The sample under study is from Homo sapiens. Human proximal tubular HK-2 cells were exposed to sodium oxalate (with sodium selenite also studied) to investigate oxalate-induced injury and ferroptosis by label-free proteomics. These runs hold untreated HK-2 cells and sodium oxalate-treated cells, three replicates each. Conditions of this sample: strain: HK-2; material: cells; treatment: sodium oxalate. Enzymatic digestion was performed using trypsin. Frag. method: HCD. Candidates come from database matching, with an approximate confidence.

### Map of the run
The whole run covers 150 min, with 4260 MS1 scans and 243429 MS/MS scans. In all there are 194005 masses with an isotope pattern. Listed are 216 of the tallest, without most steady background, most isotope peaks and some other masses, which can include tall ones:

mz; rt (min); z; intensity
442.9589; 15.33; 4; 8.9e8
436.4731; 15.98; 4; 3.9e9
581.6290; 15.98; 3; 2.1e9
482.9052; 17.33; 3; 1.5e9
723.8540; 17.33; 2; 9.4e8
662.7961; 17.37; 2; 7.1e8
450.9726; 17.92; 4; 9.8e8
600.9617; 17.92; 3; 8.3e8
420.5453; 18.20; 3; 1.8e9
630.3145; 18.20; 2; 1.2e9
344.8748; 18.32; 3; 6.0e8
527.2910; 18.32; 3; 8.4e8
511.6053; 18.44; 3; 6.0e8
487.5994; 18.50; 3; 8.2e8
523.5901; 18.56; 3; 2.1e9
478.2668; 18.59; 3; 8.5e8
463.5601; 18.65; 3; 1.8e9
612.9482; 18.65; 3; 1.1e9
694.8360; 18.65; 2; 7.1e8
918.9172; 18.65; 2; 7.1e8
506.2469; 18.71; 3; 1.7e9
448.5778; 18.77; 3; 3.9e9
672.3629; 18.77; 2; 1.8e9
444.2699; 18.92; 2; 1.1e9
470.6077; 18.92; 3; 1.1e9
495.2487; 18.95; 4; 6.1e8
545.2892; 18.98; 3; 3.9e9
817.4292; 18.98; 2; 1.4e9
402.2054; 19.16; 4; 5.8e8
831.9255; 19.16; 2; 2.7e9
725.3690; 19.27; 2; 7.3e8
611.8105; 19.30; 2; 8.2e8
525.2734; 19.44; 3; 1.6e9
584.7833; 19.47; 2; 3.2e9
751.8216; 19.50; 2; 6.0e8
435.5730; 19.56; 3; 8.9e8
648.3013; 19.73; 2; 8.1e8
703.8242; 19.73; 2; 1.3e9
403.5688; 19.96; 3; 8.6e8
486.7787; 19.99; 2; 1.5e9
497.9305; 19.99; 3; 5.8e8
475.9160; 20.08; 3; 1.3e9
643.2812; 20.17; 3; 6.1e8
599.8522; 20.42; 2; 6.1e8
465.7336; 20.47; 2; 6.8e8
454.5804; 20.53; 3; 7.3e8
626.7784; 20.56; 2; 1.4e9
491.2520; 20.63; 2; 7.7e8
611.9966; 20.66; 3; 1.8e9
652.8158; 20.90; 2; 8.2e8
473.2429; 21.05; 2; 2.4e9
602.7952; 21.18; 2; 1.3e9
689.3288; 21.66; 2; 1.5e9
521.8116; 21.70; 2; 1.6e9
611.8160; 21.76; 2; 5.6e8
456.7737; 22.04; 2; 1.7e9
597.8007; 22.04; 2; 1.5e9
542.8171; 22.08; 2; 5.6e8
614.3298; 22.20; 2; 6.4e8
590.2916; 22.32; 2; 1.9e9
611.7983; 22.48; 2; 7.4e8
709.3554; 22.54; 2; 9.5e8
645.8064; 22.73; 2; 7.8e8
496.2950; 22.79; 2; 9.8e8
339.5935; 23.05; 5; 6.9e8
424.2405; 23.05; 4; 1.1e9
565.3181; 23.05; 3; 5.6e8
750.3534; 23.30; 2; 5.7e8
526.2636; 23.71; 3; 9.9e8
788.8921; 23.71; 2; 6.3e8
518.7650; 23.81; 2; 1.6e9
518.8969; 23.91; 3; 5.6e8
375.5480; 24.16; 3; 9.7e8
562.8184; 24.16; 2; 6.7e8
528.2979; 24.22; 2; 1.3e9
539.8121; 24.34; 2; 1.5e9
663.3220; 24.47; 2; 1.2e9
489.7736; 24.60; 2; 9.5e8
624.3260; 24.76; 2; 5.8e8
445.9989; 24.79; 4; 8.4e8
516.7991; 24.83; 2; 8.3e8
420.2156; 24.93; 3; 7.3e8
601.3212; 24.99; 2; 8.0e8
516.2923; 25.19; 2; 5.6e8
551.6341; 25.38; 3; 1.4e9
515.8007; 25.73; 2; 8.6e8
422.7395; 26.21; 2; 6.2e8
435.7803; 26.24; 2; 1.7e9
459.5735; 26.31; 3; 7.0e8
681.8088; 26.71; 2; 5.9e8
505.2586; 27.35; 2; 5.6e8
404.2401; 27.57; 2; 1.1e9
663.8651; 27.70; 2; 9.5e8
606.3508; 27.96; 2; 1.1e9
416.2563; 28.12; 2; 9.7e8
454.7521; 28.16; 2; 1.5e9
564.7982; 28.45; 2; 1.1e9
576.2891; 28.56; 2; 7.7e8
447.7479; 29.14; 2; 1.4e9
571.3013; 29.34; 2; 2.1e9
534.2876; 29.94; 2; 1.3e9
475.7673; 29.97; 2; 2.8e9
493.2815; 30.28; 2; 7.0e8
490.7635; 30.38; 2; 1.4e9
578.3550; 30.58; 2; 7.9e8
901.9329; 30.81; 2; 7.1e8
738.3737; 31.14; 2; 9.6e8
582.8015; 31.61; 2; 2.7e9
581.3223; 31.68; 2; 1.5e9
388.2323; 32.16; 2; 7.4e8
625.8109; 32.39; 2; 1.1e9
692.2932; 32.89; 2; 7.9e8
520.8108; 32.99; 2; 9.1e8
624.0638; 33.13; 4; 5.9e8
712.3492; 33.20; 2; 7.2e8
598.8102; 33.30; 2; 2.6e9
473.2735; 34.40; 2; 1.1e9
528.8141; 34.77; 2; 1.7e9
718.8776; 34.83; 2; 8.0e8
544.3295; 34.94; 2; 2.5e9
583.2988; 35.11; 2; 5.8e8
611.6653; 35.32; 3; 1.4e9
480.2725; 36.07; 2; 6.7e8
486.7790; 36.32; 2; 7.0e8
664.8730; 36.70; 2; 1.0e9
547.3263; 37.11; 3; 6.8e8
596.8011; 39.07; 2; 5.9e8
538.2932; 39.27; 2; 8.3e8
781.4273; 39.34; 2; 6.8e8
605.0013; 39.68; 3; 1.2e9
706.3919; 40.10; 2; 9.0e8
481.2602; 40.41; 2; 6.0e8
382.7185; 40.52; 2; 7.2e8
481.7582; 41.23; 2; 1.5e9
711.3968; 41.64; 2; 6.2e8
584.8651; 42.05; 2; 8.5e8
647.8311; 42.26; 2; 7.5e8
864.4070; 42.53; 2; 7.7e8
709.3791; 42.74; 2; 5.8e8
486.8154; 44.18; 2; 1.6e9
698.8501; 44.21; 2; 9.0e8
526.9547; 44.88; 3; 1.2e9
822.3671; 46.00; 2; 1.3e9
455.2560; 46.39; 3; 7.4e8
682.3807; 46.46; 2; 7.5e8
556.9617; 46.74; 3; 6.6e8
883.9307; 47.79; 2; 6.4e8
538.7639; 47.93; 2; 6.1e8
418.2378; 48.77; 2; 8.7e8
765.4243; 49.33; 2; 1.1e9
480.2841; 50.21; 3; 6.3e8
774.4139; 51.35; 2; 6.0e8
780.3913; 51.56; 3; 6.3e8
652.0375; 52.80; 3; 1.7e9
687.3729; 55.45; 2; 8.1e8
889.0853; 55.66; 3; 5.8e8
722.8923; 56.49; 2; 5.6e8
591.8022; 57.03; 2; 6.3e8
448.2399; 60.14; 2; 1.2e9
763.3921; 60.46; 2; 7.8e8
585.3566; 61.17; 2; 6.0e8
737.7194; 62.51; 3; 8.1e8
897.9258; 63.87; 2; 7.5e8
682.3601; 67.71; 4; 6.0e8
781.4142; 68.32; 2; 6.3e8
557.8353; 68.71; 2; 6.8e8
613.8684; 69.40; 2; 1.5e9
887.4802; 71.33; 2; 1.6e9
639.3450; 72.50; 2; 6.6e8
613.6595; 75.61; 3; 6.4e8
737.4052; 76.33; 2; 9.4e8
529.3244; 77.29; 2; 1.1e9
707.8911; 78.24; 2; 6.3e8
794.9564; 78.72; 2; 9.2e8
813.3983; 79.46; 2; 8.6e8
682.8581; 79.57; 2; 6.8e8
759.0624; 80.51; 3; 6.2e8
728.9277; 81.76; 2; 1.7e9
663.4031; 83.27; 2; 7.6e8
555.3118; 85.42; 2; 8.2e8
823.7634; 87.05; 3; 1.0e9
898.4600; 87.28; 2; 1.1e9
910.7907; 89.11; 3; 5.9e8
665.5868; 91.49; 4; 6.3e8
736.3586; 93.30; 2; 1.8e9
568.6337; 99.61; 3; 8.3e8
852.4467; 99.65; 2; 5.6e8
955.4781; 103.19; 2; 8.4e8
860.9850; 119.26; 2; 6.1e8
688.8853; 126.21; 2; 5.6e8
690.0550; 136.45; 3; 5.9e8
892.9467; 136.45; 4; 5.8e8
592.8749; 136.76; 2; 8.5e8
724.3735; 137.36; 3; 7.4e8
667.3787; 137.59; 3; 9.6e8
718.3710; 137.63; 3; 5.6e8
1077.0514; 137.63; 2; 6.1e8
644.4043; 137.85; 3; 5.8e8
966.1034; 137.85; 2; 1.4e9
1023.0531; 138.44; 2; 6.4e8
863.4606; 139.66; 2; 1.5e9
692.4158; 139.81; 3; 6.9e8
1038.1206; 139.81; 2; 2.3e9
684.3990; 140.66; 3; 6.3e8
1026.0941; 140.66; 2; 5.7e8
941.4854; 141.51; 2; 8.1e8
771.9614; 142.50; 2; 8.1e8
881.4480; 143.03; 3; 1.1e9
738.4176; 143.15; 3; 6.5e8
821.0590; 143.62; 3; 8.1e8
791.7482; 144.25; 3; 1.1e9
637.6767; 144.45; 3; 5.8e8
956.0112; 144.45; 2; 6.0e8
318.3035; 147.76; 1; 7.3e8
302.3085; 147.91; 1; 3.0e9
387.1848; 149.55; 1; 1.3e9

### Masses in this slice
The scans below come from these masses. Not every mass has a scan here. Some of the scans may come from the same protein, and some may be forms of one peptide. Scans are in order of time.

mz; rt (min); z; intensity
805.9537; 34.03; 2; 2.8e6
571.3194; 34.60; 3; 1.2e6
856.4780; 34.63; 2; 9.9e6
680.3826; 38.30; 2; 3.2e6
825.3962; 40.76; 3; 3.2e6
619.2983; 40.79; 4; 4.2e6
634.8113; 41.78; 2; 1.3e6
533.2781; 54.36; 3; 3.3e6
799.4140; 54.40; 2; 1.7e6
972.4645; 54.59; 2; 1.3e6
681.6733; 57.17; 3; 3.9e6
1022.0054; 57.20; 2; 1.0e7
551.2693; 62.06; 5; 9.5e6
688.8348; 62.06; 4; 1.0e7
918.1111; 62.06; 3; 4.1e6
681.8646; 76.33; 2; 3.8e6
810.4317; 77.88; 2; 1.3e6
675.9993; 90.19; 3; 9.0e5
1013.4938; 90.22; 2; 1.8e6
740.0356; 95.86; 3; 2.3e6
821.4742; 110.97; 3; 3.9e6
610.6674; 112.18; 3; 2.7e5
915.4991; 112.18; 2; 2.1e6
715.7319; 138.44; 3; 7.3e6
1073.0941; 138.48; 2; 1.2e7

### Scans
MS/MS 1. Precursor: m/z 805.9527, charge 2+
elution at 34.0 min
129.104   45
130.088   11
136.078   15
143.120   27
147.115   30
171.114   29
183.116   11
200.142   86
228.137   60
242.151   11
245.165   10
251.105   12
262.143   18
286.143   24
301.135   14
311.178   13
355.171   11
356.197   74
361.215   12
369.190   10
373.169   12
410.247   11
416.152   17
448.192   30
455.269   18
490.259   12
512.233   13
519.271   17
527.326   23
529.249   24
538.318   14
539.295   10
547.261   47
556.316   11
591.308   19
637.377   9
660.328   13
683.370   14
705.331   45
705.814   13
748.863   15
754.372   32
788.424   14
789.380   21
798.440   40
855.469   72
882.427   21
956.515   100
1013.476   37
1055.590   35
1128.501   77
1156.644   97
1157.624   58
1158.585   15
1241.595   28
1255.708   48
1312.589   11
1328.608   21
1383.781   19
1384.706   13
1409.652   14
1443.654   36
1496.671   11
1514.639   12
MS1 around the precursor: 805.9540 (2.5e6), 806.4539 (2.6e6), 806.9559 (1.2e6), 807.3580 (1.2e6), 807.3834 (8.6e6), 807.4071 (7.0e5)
Putative peptide: NIQVTVTGPSSPSPVK - very strong
Protein: CD109 antigen (CD109, Q6YHK3)
Peak identities: 129.104: y1-H2O; 130.088: y1-NH3; 147.115: y1; 200.142: a2; 228.137: b2; 356.197: b3; 455.269: b4; 527.326: y5; 556.316: b5; 637.377: b6-H2O; 798.440: y8; 855.469: y9; 956.515: y10; 1055.590: y11; 1156.644: y12; 1255.708: y13

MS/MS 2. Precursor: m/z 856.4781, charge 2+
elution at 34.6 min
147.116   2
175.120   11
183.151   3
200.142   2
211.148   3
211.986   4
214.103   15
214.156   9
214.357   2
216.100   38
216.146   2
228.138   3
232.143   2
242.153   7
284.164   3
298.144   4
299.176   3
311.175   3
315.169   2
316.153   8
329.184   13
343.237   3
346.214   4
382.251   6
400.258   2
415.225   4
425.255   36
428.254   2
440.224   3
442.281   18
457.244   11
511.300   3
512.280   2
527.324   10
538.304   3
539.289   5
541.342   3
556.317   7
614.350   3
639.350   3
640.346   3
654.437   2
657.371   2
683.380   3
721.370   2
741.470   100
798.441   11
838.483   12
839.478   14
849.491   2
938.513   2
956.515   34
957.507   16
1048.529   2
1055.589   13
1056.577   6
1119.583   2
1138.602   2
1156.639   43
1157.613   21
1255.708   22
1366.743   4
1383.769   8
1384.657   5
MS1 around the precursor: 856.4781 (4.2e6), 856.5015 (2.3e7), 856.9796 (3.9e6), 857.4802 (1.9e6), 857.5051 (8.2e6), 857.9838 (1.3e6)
Compared with scan 1, this peptide measures about 101.05 Da heavier. Shared peaks include that scan's y1, y5, y8, y10, y11, y12 and y13. Moved by the same mass: that scan's b2 to 329.184 (b3 here), b3 to 457.244 (b4 here), b4 to 556.317 (b5 here), b5 to 657.371 (b6 here).
Putative peptide: TNIQVTVTGPSSPSPVK - very strong
Protein: CD109 antigen (CD109, Q6YHK3)
Peak identities: 147.116: y1; 200.142: int NI-CO; 214.156: int IQ-CO; 216.100: b2; 228.138: int NI; 242.153: int IQ; 284.164: int SPV; 311.175: b3-H2O; 329.184: b3; 343.237: y3; 428.254: int QVTV; 440.224: b4-NH3; 457.244: b4; 527.324: y5; 538.304: b5-H2O; 539.289: b5-NH3; 556.317: b5; 614.350: y6; 639.350: b6-H2O; 640.346: b6-NH3; 657.371: b6; 683.380: y7-H2O; 798.441: y8; 839.478: b8-H2O; 938.513: y10-H2O; 956.515: y10; 1055.589: y11; 1138.602: y12-H2O; 1156.639: y12; 1255.708: y13; 1366.743: y14-NH3; 1383.769: y14

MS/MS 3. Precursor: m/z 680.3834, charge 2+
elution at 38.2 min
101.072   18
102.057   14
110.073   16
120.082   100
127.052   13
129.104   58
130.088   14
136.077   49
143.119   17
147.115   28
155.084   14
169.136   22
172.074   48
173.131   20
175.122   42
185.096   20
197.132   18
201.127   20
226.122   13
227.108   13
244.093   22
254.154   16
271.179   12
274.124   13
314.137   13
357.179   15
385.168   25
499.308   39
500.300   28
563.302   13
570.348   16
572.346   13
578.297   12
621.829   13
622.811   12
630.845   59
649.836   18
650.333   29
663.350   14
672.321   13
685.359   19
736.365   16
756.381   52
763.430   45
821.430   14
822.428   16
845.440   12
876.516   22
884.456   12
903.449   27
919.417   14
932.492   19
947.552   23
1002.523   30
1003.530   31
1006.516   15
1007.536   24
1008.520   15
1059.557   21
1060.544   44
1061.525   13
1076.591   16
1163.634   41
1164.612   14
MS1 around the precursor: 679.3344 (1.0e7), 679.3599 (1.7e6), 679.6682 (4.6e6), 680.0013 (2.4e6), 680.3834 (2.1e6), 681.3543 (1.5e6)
Putative peptide: VPSEAISLSETVK - very strong
Protein: CD109 antigen (CD109, Q6YHK3)
Peak identities: 102.057: imm E; 129.104: y1-H2O; 130.088: y1-NH3; 147.115: y1; 169.136: a2; 197.132: b2; 314.137: int PSE; 563.302: y5; 630.845: y12²⁺; 763.430: y7; 876.516: y8; 947.552: y9; 1059.557: y10-NH3; 1076.591: y10; 1163.634: y11

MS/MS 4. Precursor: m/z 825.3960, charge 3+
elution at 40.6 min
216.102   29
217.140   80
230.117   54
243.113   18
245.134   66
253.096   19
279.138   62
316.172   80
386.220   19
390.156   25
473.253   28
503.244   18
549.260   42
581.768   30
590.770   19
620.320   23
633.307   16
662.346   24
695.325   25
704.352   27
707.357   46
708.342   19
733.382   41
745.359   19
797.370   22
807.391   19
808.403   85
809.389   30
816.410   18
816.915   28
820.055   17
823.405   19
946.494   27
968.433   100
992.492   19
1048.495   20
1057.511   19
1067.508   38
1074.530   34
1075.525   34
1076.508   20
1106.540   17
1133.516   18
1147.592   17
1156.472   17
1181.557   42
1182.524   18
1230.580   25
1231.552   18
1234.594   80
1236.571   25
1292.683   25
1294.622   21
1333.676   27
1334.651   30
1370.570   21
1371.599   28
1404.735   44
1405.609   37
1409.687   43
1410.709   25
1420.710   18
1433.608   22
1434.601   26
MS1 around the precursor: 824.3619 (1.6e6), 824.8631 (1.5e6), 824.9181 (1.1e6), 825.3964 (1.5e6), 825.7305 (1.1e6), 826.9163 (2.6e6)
Putative peptide: ENKDDLNHVDLNVC[Carbamidomethyl]TSFSGPGR - strong
Protein: CD109 antigen (CD109, Q6YHK3)
Peak identities: 216.102: a2; 386.220: y4; 473.253: y5; 581.768: b10-H2O²⁺; 590.770: b10²⁺; 620.320: y6; 695.325: b12-H2O²⁺; 707.357: y7; 745.359: b13-NH3²⁺; 808.403: y8; 823.405: y15²⁺; 968.433: y9; 1048.495: b9-NH3; 1067.508: y10; 1181.557: y11; 1294.622: y12; 1409.687: y13
Apparently also in the isolation window: MIAVC[Carbamidomethyl]QNVALSAEDK/2 at m/z 824.92, with 245.134: b2; 316.172: b3; 549.260: y5; 662.346: y6; 733.382: y7; 946.494: y9; 1234.594: y11

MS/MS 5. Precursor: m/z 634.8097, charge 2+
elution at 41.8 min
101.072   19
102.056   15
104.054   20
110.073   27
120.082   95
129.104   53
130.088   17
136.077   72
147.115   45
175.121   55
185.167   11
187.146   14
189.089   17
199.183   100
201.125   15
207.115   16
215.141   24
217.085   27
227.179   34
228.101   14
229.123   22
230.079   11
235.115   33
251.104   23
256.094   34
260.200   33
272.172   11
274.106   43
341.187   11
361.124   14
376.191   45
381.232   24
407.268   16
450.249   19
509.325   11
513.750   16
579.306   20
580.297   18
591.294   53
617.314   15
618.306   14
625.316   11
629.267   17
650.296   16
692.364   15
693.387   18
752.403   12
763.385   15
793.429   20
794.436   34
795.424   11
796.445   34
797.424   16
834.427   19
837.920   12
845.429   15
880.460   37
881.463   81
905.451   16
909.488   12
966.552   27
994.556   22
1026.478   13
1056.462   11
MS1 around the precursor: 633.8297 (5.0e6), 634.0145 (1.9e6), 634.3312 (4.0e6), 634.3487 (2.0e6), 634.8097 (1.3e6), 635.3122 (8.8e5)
Putative peptide: SEFAALMNTER - very strong
Protein: CD109 antigen (CD109, Q6YHK3)
Peak identities: 102.056: imm E; 104.054: imm M; 120.082: imm F; 175.121: y1; 189.089: a2; 217.085: b2; 591.294: y10²⁺; 650.296: y5; 763.385: y6; 834.427: y7; 905.451: y8

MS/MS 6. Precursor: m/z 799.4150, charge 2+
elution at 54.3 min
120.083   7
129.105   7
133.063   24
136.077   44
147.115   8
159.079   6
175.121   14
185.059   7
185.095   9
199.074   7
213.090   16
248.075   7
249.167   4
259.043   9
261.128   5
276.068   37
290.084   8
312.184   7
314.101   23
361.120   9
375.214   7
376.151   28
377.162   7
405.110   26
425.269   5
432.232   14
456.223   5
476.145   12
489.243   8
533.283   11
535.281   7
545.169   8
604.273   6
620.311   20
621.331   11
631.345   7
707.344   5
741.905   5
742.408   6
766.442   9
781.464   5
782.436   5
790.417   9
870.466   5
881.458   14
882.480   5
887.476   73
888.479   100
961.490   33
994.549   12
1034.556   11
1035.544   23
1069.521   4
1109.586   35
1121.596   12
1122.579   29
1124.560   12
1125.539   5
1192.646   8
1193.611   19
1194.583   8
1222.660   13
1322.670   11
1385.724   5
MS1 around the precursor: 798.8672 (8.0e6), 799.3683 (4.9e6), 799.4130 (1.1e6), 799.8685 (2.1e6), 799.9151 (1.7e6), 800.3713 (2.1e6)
Putative peptide: DPYIDIDQNVLHR - very strong
Protein: CD109 antigen (CD109, Q6YHK3)
Peak identities: 136.077: imm Y; 175.121: y1; 185.095: a2; 213.090: b2; 312.184: y2; 375.214: y6-NH3²⁺; 376.151: b3; 425.269: y3; 432.232: y7-H2O²⁺; 489.243: b4; 604.273: b5; 741.905: y12²⁺; 742.408: y12²⁺+i; 766.442: y6; 790.417: parent-H2O²⁺; 881.458: y7; 994.549: y8; 1109.586: y9; 1222.660: y10; 1385.724: y11

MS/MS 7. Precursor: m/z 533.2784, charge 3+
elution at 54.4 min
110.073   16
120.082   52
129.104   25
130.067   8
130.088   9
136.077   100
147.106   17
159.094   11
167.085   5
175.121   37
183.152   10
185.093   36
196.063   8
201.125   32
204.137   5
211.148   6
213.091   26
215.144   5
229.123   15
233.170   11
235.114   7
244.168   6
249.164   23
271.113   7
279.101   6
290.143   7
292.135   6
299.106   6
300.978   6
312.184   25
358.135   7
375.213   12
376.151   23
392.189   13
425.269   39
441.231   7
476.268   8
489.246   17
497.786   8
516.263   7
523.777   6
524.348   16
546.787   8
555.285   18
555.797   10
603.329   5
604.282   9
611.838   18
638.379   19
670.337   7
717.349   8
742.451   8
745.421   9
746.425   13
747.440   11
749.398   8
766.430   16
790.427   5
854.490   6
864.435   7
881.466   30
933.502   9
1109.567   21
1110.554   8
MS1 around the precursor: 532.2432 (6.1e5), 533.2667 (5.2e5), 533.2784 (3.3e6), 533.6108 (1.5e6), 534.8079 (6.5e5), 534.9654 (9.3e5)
Same neutral mass as scan 6, at another charge and at about the same time. The peaks in common include scan 6's b3, b4, y1, y2, y3, y6, y7 and y9.
Putative peptide: DPYIDIDQNVLHR - very strong
Protein: CD109 antigen (CD109, Q6YHK3)
Peak identities: 110.073: imm H; 136.077: imm Y; 175.121: y1; 185.093: a2; 213.091: b2; 312.184: y2; 358.135: b3-H2O; 375.213: y6-NH3²⁺; 376.151: b3; 425.269: y3; 441.231: y7²⁺; 489.246: b4; 497.786: y8²⁺; 546.787: y9-NH3²⁺; 555.285: y9²⁺; 603.329: y10-NH3²⁺; 611.838: y10²⁺; 638.379: y5; 717.349: b6; 749.398: y6-NH3; 766.430: y6; 864.435: y7-NH3; 881.466: y7; 1109.567: y9

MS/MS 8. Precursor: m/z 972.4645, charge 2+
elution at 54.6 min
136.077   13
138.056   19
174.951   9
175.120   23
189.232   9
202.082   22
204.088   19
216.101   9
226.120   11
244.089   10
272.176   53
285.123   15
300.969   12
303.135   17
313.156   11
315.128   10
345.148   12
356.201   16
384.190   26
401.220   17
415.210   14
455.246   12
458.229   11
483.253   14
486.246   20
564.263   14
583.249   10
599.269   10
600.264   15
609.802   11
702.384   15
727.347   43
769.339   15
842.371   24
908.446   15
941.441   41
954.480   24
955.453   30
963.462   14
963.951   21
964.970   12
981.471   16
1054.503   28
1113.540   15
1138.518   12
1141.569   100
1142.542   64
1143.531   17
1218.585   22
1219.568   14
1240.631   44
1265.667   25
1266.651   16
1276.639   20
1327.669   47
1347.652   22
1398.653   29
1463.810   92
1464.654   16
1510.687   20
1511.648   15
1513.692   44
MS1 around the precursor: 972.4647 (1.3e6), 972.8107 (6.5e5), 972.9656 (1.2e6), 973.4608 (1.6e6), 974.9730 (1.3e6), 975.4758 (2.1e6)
Putative peptide: SNTQDASVSIVDYYEPR - very strong
Protein: CD109 antigen (CD109, Q6YHK3)
Peak identities: 136.077: imm Y; 175.120: y1; 202.082: b2; 216.101: int NT; 272.176: y2; 285.123: b3-H2O; 303.135: b3; 384.190: y3-NH3; 401.220: y3; 727.347: y5; 842.371: y6; 941.441: y7; 963.462: parent-H2O²⁺; 963.951: parent-NH3²⁺; 1054.503: y8; 1141.569: y9; 1240.631: y10; 1327.669: y11; 1513.692: y13

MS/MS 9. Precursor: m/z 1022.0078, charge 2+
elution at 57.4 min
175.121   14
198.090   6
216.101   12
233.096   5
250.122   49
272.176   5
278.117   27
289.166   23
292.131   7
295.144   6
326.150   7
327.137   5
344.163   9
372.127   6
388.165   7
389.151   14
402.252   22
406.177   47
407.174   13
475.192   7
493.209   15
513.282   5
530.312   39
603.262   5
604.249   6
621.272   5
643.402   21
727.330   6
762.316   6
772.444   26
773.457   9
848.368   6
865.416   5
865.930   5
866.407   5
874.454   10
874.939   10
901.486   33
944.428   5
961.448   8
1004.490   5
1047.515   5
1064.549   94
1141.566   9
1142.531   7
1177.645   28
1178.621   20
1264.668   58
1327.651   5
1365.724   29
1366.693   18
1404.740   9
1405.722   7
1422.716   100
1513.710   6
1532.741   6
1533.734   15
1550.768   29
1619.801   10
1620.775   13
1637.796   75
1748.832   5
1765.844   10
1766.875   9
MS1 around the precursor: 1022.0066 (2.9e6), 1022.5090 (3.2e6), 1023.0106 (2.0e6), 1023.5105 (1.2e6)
Compared with scan 8, the neutral mass is about 99.09 Da heavier. The peaks in common include scan 8's y1, y2, y5, y9, y11 and y13.
Putative peptide: VSNTQDASVSIVDYYEPR - strong
Protein: CD109 antigen (CD109, Q6YHK3)
Peak identities: 175.121: y1; 272.176: y2; 727.330: y5; 1141.566: y9; 1327.651: y11; 1513.710: y13

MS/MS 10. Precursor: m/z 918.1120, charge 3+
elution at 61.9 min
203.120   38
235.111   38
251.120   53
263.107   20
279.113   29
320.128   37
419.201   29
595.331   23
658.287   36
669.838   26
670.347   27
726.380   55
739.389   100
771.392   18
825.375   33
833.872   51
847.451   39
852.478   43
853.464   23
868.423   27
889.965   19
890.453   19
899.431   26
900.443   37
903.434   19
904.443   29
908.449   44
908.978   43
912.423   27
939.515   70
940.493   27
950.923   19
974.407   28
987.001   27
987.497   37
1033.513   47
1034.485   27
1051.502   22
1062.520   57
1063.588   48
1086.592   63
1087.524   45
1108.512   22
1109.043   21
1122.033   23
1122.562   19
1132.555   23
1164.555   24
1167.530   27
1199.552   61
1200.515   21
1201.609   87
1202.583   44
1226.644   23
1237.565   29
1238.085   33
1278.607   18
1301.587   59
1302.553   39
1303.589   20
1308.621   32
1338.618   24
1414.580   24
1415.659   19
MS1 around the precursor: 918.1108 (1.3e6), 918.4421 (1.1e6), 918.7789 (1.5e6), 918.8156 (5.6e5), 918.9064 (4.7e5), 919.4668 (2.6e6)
Putative peptide: FMEENEGHIVDIHDFSLGSSPHVR - strong
Protein: CD109 antigen (CD109, Q6YHK3)
Peak identities: 251.120: a2; 279.113: b2; 595.331: y5; 669.838: y12²⁺; 726.380: y13²⁺; 739.389: y7; 833.872: b14²⁺; 852.478: y8; 889.965: y16²⁺; 912.423: parent-NH3³⁺; 939.515: y9; 950.923: b16²⁺; 987.001: y18²⁺; 987.497: y18²⁺+i; 1086.592: y10; 1164.555: y21-NH3²⁺; 1201.609: y11

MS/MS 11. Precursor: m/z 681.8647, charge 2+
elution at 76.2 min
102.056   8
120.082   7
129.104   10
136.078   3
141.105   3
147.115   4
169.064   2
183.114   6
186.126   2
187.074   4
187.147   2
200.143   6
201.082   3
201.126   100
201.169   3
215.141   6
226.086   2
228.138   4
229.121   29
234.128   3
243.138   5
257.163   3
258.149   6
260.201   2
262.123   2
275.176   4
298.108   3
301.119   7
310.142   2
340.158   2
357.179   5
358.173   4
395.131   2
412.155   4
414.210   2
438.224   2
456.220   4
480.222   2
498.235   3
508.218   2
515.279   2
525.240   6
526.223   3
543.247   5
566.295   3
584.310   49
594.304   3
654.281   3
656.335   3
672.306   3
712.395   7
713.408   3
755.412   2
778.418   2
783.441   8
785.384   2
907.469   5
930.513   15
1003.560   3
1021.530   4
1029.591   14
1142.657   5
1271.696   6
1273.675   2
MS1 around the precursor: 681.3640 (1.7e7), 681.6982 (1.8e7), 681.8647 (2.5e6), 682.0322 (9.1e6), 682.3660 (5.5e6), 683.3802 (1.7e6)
Putative peptide: DIINEAIFSANR - weak
Protein: Low-density lipoprotein receptor (LDLR, P01130), if the peptide is right
Peak identities: 102.056: imm E; 120.082: imm F; 201.126: a2; 229.121: b2; 357.179: int INE; 594.304: y5; 656.335: b6; 907.469: y8

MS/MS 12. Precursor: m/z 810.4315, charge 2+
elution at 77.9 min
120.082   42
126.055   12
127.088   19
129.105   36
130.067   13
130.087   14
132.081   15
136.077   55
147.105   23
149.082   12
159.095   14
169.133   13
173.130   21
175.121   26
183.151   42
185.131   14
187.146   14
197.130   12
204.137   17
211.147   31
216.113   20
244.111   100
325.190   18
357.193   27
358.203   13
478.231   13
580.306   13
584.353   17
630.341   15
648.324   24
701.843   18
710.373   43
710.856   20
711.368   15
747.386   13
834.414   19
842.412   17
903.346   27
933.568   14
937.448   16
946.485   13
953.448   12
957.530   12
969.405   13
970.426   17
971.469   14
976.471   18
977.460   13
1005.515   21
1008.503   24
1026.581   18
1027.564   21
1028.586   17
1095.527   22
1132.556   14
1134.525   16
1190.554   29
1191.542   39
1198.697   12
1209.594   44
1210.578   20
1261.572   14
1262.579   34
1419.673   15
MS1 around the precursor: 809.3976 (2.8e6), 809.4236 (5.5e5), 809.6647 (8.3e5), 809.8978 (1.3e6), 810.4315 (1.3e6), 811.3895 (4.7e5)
Putative peptide: SLPLNSADEIYELR - very strong
Protein: CD109 antigen (CD109, Q6YHK3)
Peak identities: 136.077: imm Y; 173.130: a2; 175.121: y1; 325.190: int PLN; 580.306: y4; 701.843: y12-NH3²⁺; 710.373: y12²⁺; 937.448: y7; 1008.503: y8; 1095.527: y9; 1191.542: y10-H2O; 1209.594: y10

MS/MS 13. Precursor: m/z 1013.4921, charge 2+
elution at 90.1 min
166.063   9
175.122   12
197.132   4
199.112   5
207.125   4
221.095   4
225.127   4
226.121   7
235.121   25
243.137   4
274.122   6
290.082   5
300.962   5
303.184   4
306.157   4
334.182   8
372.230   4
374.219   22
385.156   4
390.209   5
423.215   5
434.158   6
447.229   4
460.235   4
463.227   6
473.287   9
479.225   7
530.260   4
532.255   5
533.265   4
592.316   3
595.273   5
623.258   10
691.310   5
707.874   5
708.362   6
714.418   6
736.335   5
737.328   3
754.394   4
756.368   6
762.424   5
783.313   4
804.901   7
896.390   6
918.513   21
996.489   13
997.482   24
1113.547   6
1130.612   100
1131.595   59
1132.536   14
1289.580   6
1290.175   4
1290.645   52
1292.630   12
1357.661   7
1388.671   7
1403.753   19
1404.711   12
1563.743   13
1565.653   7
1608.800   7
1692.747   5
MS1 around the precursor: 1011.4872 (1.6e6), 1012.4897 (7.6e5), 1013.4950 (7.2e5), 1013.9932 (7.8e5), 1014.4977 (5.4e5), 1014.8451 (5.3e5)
Putative peptide: IGYEC[Carbamidomethyl]LC[Carbamidomethyl]PDGFQLVAQR - very strong
Protein: Low-density lipoprotein receptor (LDLR, P01130)
Peak identities: 175.122: y1; 221.095: int GY; 290.082: int EC[Carbamidomethyl]; 303.184: y2; 334.182: b3; 374.219: y3; 434.158: int C[Carbamidomethyl]LC[Carbamidomethyl]; 463.227: b4; 473.287: y4; 623.258: b5; 714.418: y6; 736.335: b6; 896.390: b7; 918.513: y8; 1130.612: y10; 1290.645: y11; 1403.753: y12; 1563.743: y13

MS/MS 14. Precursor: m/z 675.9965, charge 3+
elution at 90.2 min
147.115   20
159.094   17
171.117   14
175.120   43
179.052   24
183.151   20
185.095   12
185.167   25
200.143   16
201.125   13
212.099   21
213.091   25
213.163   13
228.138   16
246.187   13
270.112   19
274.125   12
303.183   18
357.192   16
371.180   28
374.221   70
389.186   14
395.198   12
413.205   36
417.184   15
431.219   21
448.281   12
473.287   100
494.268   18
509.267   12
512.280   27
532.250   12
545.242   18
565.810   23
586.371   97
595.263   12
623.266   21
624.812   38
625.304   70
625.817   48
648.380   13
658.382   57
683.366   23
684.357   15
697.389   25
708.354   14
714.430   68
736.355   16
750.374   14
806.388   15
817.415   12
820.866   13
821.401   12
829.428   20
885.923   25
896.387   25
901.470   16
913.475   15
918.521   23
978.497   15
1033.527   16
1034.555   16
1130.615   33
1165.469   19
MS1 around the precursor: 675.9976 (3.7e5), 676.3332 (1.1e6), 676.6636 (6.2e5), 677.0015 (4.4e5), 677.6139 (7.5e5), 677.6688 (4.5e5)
Same neutral mass as scan 13, at another charge and at about the same time. Shared peaks include scan 13's b7, y1, y2, y3, y4, y6, y8 and y10.
Putative peptide: IGYEC[Carbamidomethyl]LC[Carbamidomethyl]PDGFQLVAQR - very strong
Protein: Low-density lipoprotein receptor (LDLR, P01130)
Peak identities: 171.117: b2; 175.120: y1; 270.112: int PDG; 303.183: y2; 357.192: y3-NH3; 371.180: int LC[Carbamidomethyl]P; 374.221: y3; 473.287: y4; 545.242: int PDGFQ; 565.810: y10²⁺; 586.371: y5; 595.263: a5; 623.266: b5; 697.389: y6-NH3; 714.430: y6; 896.387: b7; 918.521: y8; 1033.527: y9; 1130.615: y10; 1165.469: b10

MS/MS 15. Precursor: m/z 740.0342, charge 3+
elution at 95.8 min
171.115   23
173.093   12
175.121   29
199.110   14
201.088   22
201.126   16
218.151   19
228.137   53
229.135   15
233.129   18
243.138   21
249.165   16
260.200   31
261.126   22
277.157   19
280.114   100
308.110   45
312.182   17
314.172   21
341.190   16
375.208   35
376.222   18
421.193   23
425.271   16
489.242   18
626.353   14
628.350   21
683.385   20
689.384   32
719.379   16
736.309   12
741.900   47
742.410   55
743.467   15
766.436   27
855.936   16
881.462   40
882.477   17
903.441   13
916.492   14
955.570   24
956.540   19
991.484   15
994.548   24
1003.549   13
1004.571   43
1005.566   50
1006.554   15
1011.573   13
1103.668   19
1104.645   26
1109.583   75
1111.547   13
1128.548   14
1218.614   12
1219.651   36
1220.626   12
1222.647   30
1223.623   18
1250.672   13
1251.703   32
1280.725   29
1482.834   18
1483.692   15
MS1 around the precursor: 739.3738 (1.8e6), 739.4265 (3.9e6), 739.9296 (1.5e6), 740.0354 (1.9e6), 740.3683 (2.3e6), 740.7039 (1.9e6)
Compared with scan 6, the neutral mass is about 620.27 Da heavier. The peaks in common include scan 6's y2, y3, y6, y7, y8, y9, y10 and y12²⁺.
Putative peptide: C[Carbamidomethyl]FLEADPYIDIDQNVLHR - very strong
Protein: CD109 antigen (CD109, Q6YHK3)
Peak identities: 175.121: y1; 280.114: a2; 308.110: b2; 312.182: y2; 314.172: int LEA; 375.208: y6-NH3²⁺; 421.193: b3; 425.271: y3; 489.242: int DPYI; 736.309: b6; 741.900: y12²⁺; 766.436: y6; 881.462: y7; 994.548: y8; 1109.583: y9; 1222.647: y10

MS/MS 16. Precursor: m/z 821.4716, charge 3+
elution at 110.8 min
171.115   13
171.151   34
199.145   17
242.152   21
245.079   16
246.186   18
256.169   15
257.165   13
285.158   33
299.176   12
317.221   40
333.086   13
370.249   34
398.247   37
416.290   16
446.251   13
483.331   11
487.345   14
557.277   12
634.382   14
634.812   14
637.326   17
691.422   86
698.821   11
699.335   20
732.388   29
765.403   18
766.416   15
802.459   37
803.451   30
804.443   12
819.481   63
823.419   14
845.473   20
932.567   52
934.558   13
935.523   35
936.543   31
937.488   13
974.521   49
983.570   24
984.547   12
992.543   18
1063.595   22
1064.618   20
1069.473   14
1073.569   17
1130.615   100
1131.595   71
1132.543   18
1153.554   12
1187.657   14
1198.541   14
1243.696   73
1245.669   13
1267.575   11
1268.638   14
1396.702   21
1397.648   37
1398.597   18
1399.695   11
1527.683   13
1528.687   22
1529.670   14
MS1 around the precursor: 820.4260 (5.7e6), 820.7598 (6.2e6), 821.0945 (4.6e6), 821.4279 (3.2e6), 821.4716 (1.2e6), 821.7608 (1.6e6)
Putative peptide: NLINQTTAKATLTQMLNVIFAR picked at isotope +1 - weak
Protein: Brefeldin A-inhibited guanine nucleotide-exchange protein 1 (ARFGEF1, Q9Y6D6), if the peptide is right
Peak identities: 803.451: y14²⁺; 984.547: b9

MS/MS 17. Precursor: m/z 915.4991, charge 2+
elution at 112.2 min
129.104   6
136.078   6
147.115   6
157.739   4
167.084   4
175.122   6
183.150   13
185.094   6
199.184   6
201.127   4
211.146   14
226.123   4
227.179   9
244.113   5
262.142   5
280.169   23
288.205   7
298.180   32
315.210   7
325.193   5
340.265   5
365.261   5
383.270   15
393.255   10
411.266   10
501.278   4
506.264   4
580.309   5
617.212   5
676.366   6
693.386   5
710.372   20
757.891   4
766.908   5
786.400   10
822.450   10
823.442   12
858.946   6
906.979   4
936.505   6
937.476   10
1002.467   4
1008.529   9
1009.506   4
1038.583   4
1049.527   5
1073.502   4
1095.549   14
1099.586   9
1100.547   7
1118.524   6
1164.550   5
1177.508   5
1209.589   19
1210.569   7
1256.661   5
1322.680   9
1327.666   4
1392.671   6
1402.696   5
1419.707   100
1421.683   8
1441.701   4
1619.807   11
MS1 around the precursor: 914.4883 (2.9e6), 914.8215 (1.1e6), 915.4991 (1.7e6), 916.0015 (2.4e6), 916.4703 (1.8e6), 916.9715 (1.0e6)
Against scan 12, this peptide measures about 210.14 Da heavier. Shared peaks include that scan's y1, y4, y9, y10 and y12²⁺.
Putative peptide: LPSLPLNSADEIYELR - very strong
Protein: CD109 antigen (CD109, Q6YHK3)
Peak identities: 136.078: imm Y; 167.084: int PS-H2O; 175.122: y1; 183.150: a2; 185.094: int PS; 201.127: int SL; 211.146: b2; 280.169: b3-H2O; 288.205: y2; 298.180: b3; 383.270: a4; 393.255: b4-H2O; 411.266: b4; 580.309: y4; 676.366: y5-NH3; 693.386: y5; 710.372: y12²⁺; 757.891: y13-H2O²⁺; 766.908: y13²⁺; 822.450: y6; 858.946: y15²⁺; 906.979: parent-NH3²⁺; 937.476: y7; 1008.529: b10; 1095.549: y9; 1209.589: y10; 1322.680: y11; 1402.696: y12-NH3; 1419.707: y12; 1619.807: y14

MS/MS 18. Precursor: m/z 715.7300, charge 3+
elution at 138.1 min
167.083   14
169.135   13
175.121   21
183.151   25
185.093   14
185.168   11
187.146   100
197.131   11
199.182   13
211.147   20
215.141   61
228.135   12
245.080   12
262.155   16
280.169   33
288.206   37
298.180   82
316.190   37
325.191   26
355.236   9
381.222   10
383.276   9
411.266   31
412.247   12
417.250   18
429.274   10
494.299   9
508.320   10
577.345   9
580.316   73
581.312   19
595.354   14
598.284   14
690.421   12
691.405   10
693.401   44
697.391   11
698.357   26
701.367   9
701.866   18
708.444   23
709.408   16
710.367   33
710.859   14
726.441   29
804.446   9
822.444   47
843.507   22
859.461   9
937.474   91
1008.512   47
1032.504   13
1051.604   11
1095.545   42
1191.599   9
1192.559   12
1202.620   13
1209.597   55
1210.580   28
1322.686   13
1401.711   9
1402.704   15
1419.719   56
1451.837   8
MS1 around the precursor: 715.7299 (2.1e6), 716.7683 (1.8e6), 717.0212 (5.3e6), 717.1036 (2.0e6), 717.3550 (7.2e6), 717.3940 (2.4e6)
Compared with scan 17, this peptide measures about 315.18 Da heavier. Recurring here: that scan's y5, y6, y7, y9, y10, y11, y12 and y12²⁺. Shifted by that mass: scan 17's b4 to 726.441 (b7 here).
Putative peptide: TLTLPSLPLNSADEIYELR - very strong
Protein: CD109 antigen (CD109, Q6YHK3)
Peak identities: 167.083: int PS-H2O; 175.121: y1; 183.151: int LP-CO; 185.093: int PS; 187.146: a2; 197.131: b2-H2O; 211.147: int LP; 215.141: b2; 228.135: int LN; 245.080: int DE; 288.206: y2; 298.180: b3-H2O; 316.190: b3; 325.191: int PLN; 411.266: b4-H2O; 417.250: y3; 429.274: b4; 508.320: b5-H2O; 580.316: y4; 595.354: b6-H2O; 693.401: y5; 701.367: y12-H2O²⁺; 708.444: b7-H2O; 710.367: y12²⁺; 726.441: b7; 822.444: y6; 937.474: y7; 1008.512: y8; 1095.545: y9; 1192.559: y10-NH3; 1209.597: y10; 1322.686: y11; 1401.711: y12-H2O; 1402.704: y12-NH3; 1419.719: y12

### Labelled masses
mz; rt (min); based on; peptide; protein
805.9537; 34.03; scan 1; NIQVTVTGPSSPSPVK; CD109
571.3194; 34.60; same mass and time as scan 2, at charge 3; TNIQVTVTGPSSPSPVK; CD109
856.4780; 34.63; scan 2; TNIQVTVTGPSSPSPVK; CD109
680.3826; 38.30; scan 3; VPSEAISLSETVK; CD109
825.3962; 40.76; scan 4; ENKDDLNHVDLNVC[Carbamidomethyl]TSFSGPGR; CD109
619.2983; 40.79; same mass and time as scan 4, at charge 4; ENKDDLNHVDLNVC[Carbamidomethyl]TSFSGPGR; CD109
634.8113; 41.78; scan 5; SEFAALMNTER; CD109
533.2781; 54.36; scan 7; DPYIDIDQNVLHR; CD109
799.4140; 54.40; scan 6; DPYIDIDQNVLHR; CD109
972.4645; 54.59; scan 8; SNTQDASVSIVDYYEPR; CD109
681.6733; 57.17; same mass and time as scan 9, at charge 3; VSNTQDASVSIVDYYEPR; CD109
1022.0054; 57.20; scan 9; VSNTQDASVSIVDYYEPR; CD109
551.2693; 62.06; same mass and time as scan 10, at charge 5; FMEENEGHIVDIHDFSLGSSPHVR; CD109
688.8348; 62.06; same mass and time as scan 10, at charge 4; FMEENEGHIVDIHDFSLGSSPHVR; CD109
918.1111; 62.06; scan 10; FMEENEGHIVDIHDFSLGSSPHVR; CD109
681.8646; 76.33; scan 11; DIINEAIFSANR (only a guess); LDLR, if the peptide is right
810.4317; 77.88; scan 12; SLPLNSADEIYELR; CD109
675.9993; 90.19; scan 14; IGYEC[Carbamidomethyl]LC[Carbamidomethyl]PDGFQLVAQR; LDLR
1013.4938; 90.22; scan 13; IGYEC[Carbamidomethyl]LC[Carbamidomethyl]PDGFQLVAQR; LDLR
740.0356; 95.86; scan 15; C[Carbamidomethyl]FLEADPYIDIDQNVLHR; CD109
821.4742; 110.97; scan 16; NLINQTTAKATLTQMLNVIFAR picked at isotope +1 (only a guess); ARFGEF1, if the peptide is right
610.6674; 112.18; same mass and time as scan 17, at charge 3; LPSLPLNSADEIYELR; CD109
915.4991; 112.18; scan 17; LPSLPLNSADEIYELR; CD109
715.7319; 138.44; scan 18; TLTLPSLPLNSADEIYELR; CD109
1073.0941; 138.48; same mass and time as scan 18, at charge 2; TLTLPSLPLNSADEIYELR; CD109

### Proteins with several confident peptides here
- Scans 1, 2, 3, 4, 5, 6, 7, 8, 9, 10, 12, 15, 17 and 18: 13 peptides of CD109 antigen (CD109, Q6YHK3). These scans cover residues 87-105, 664-687, 995-1012, 1192-1219, 1289-1310, 1326-1338 and 1371-1388 of its 1445 residues.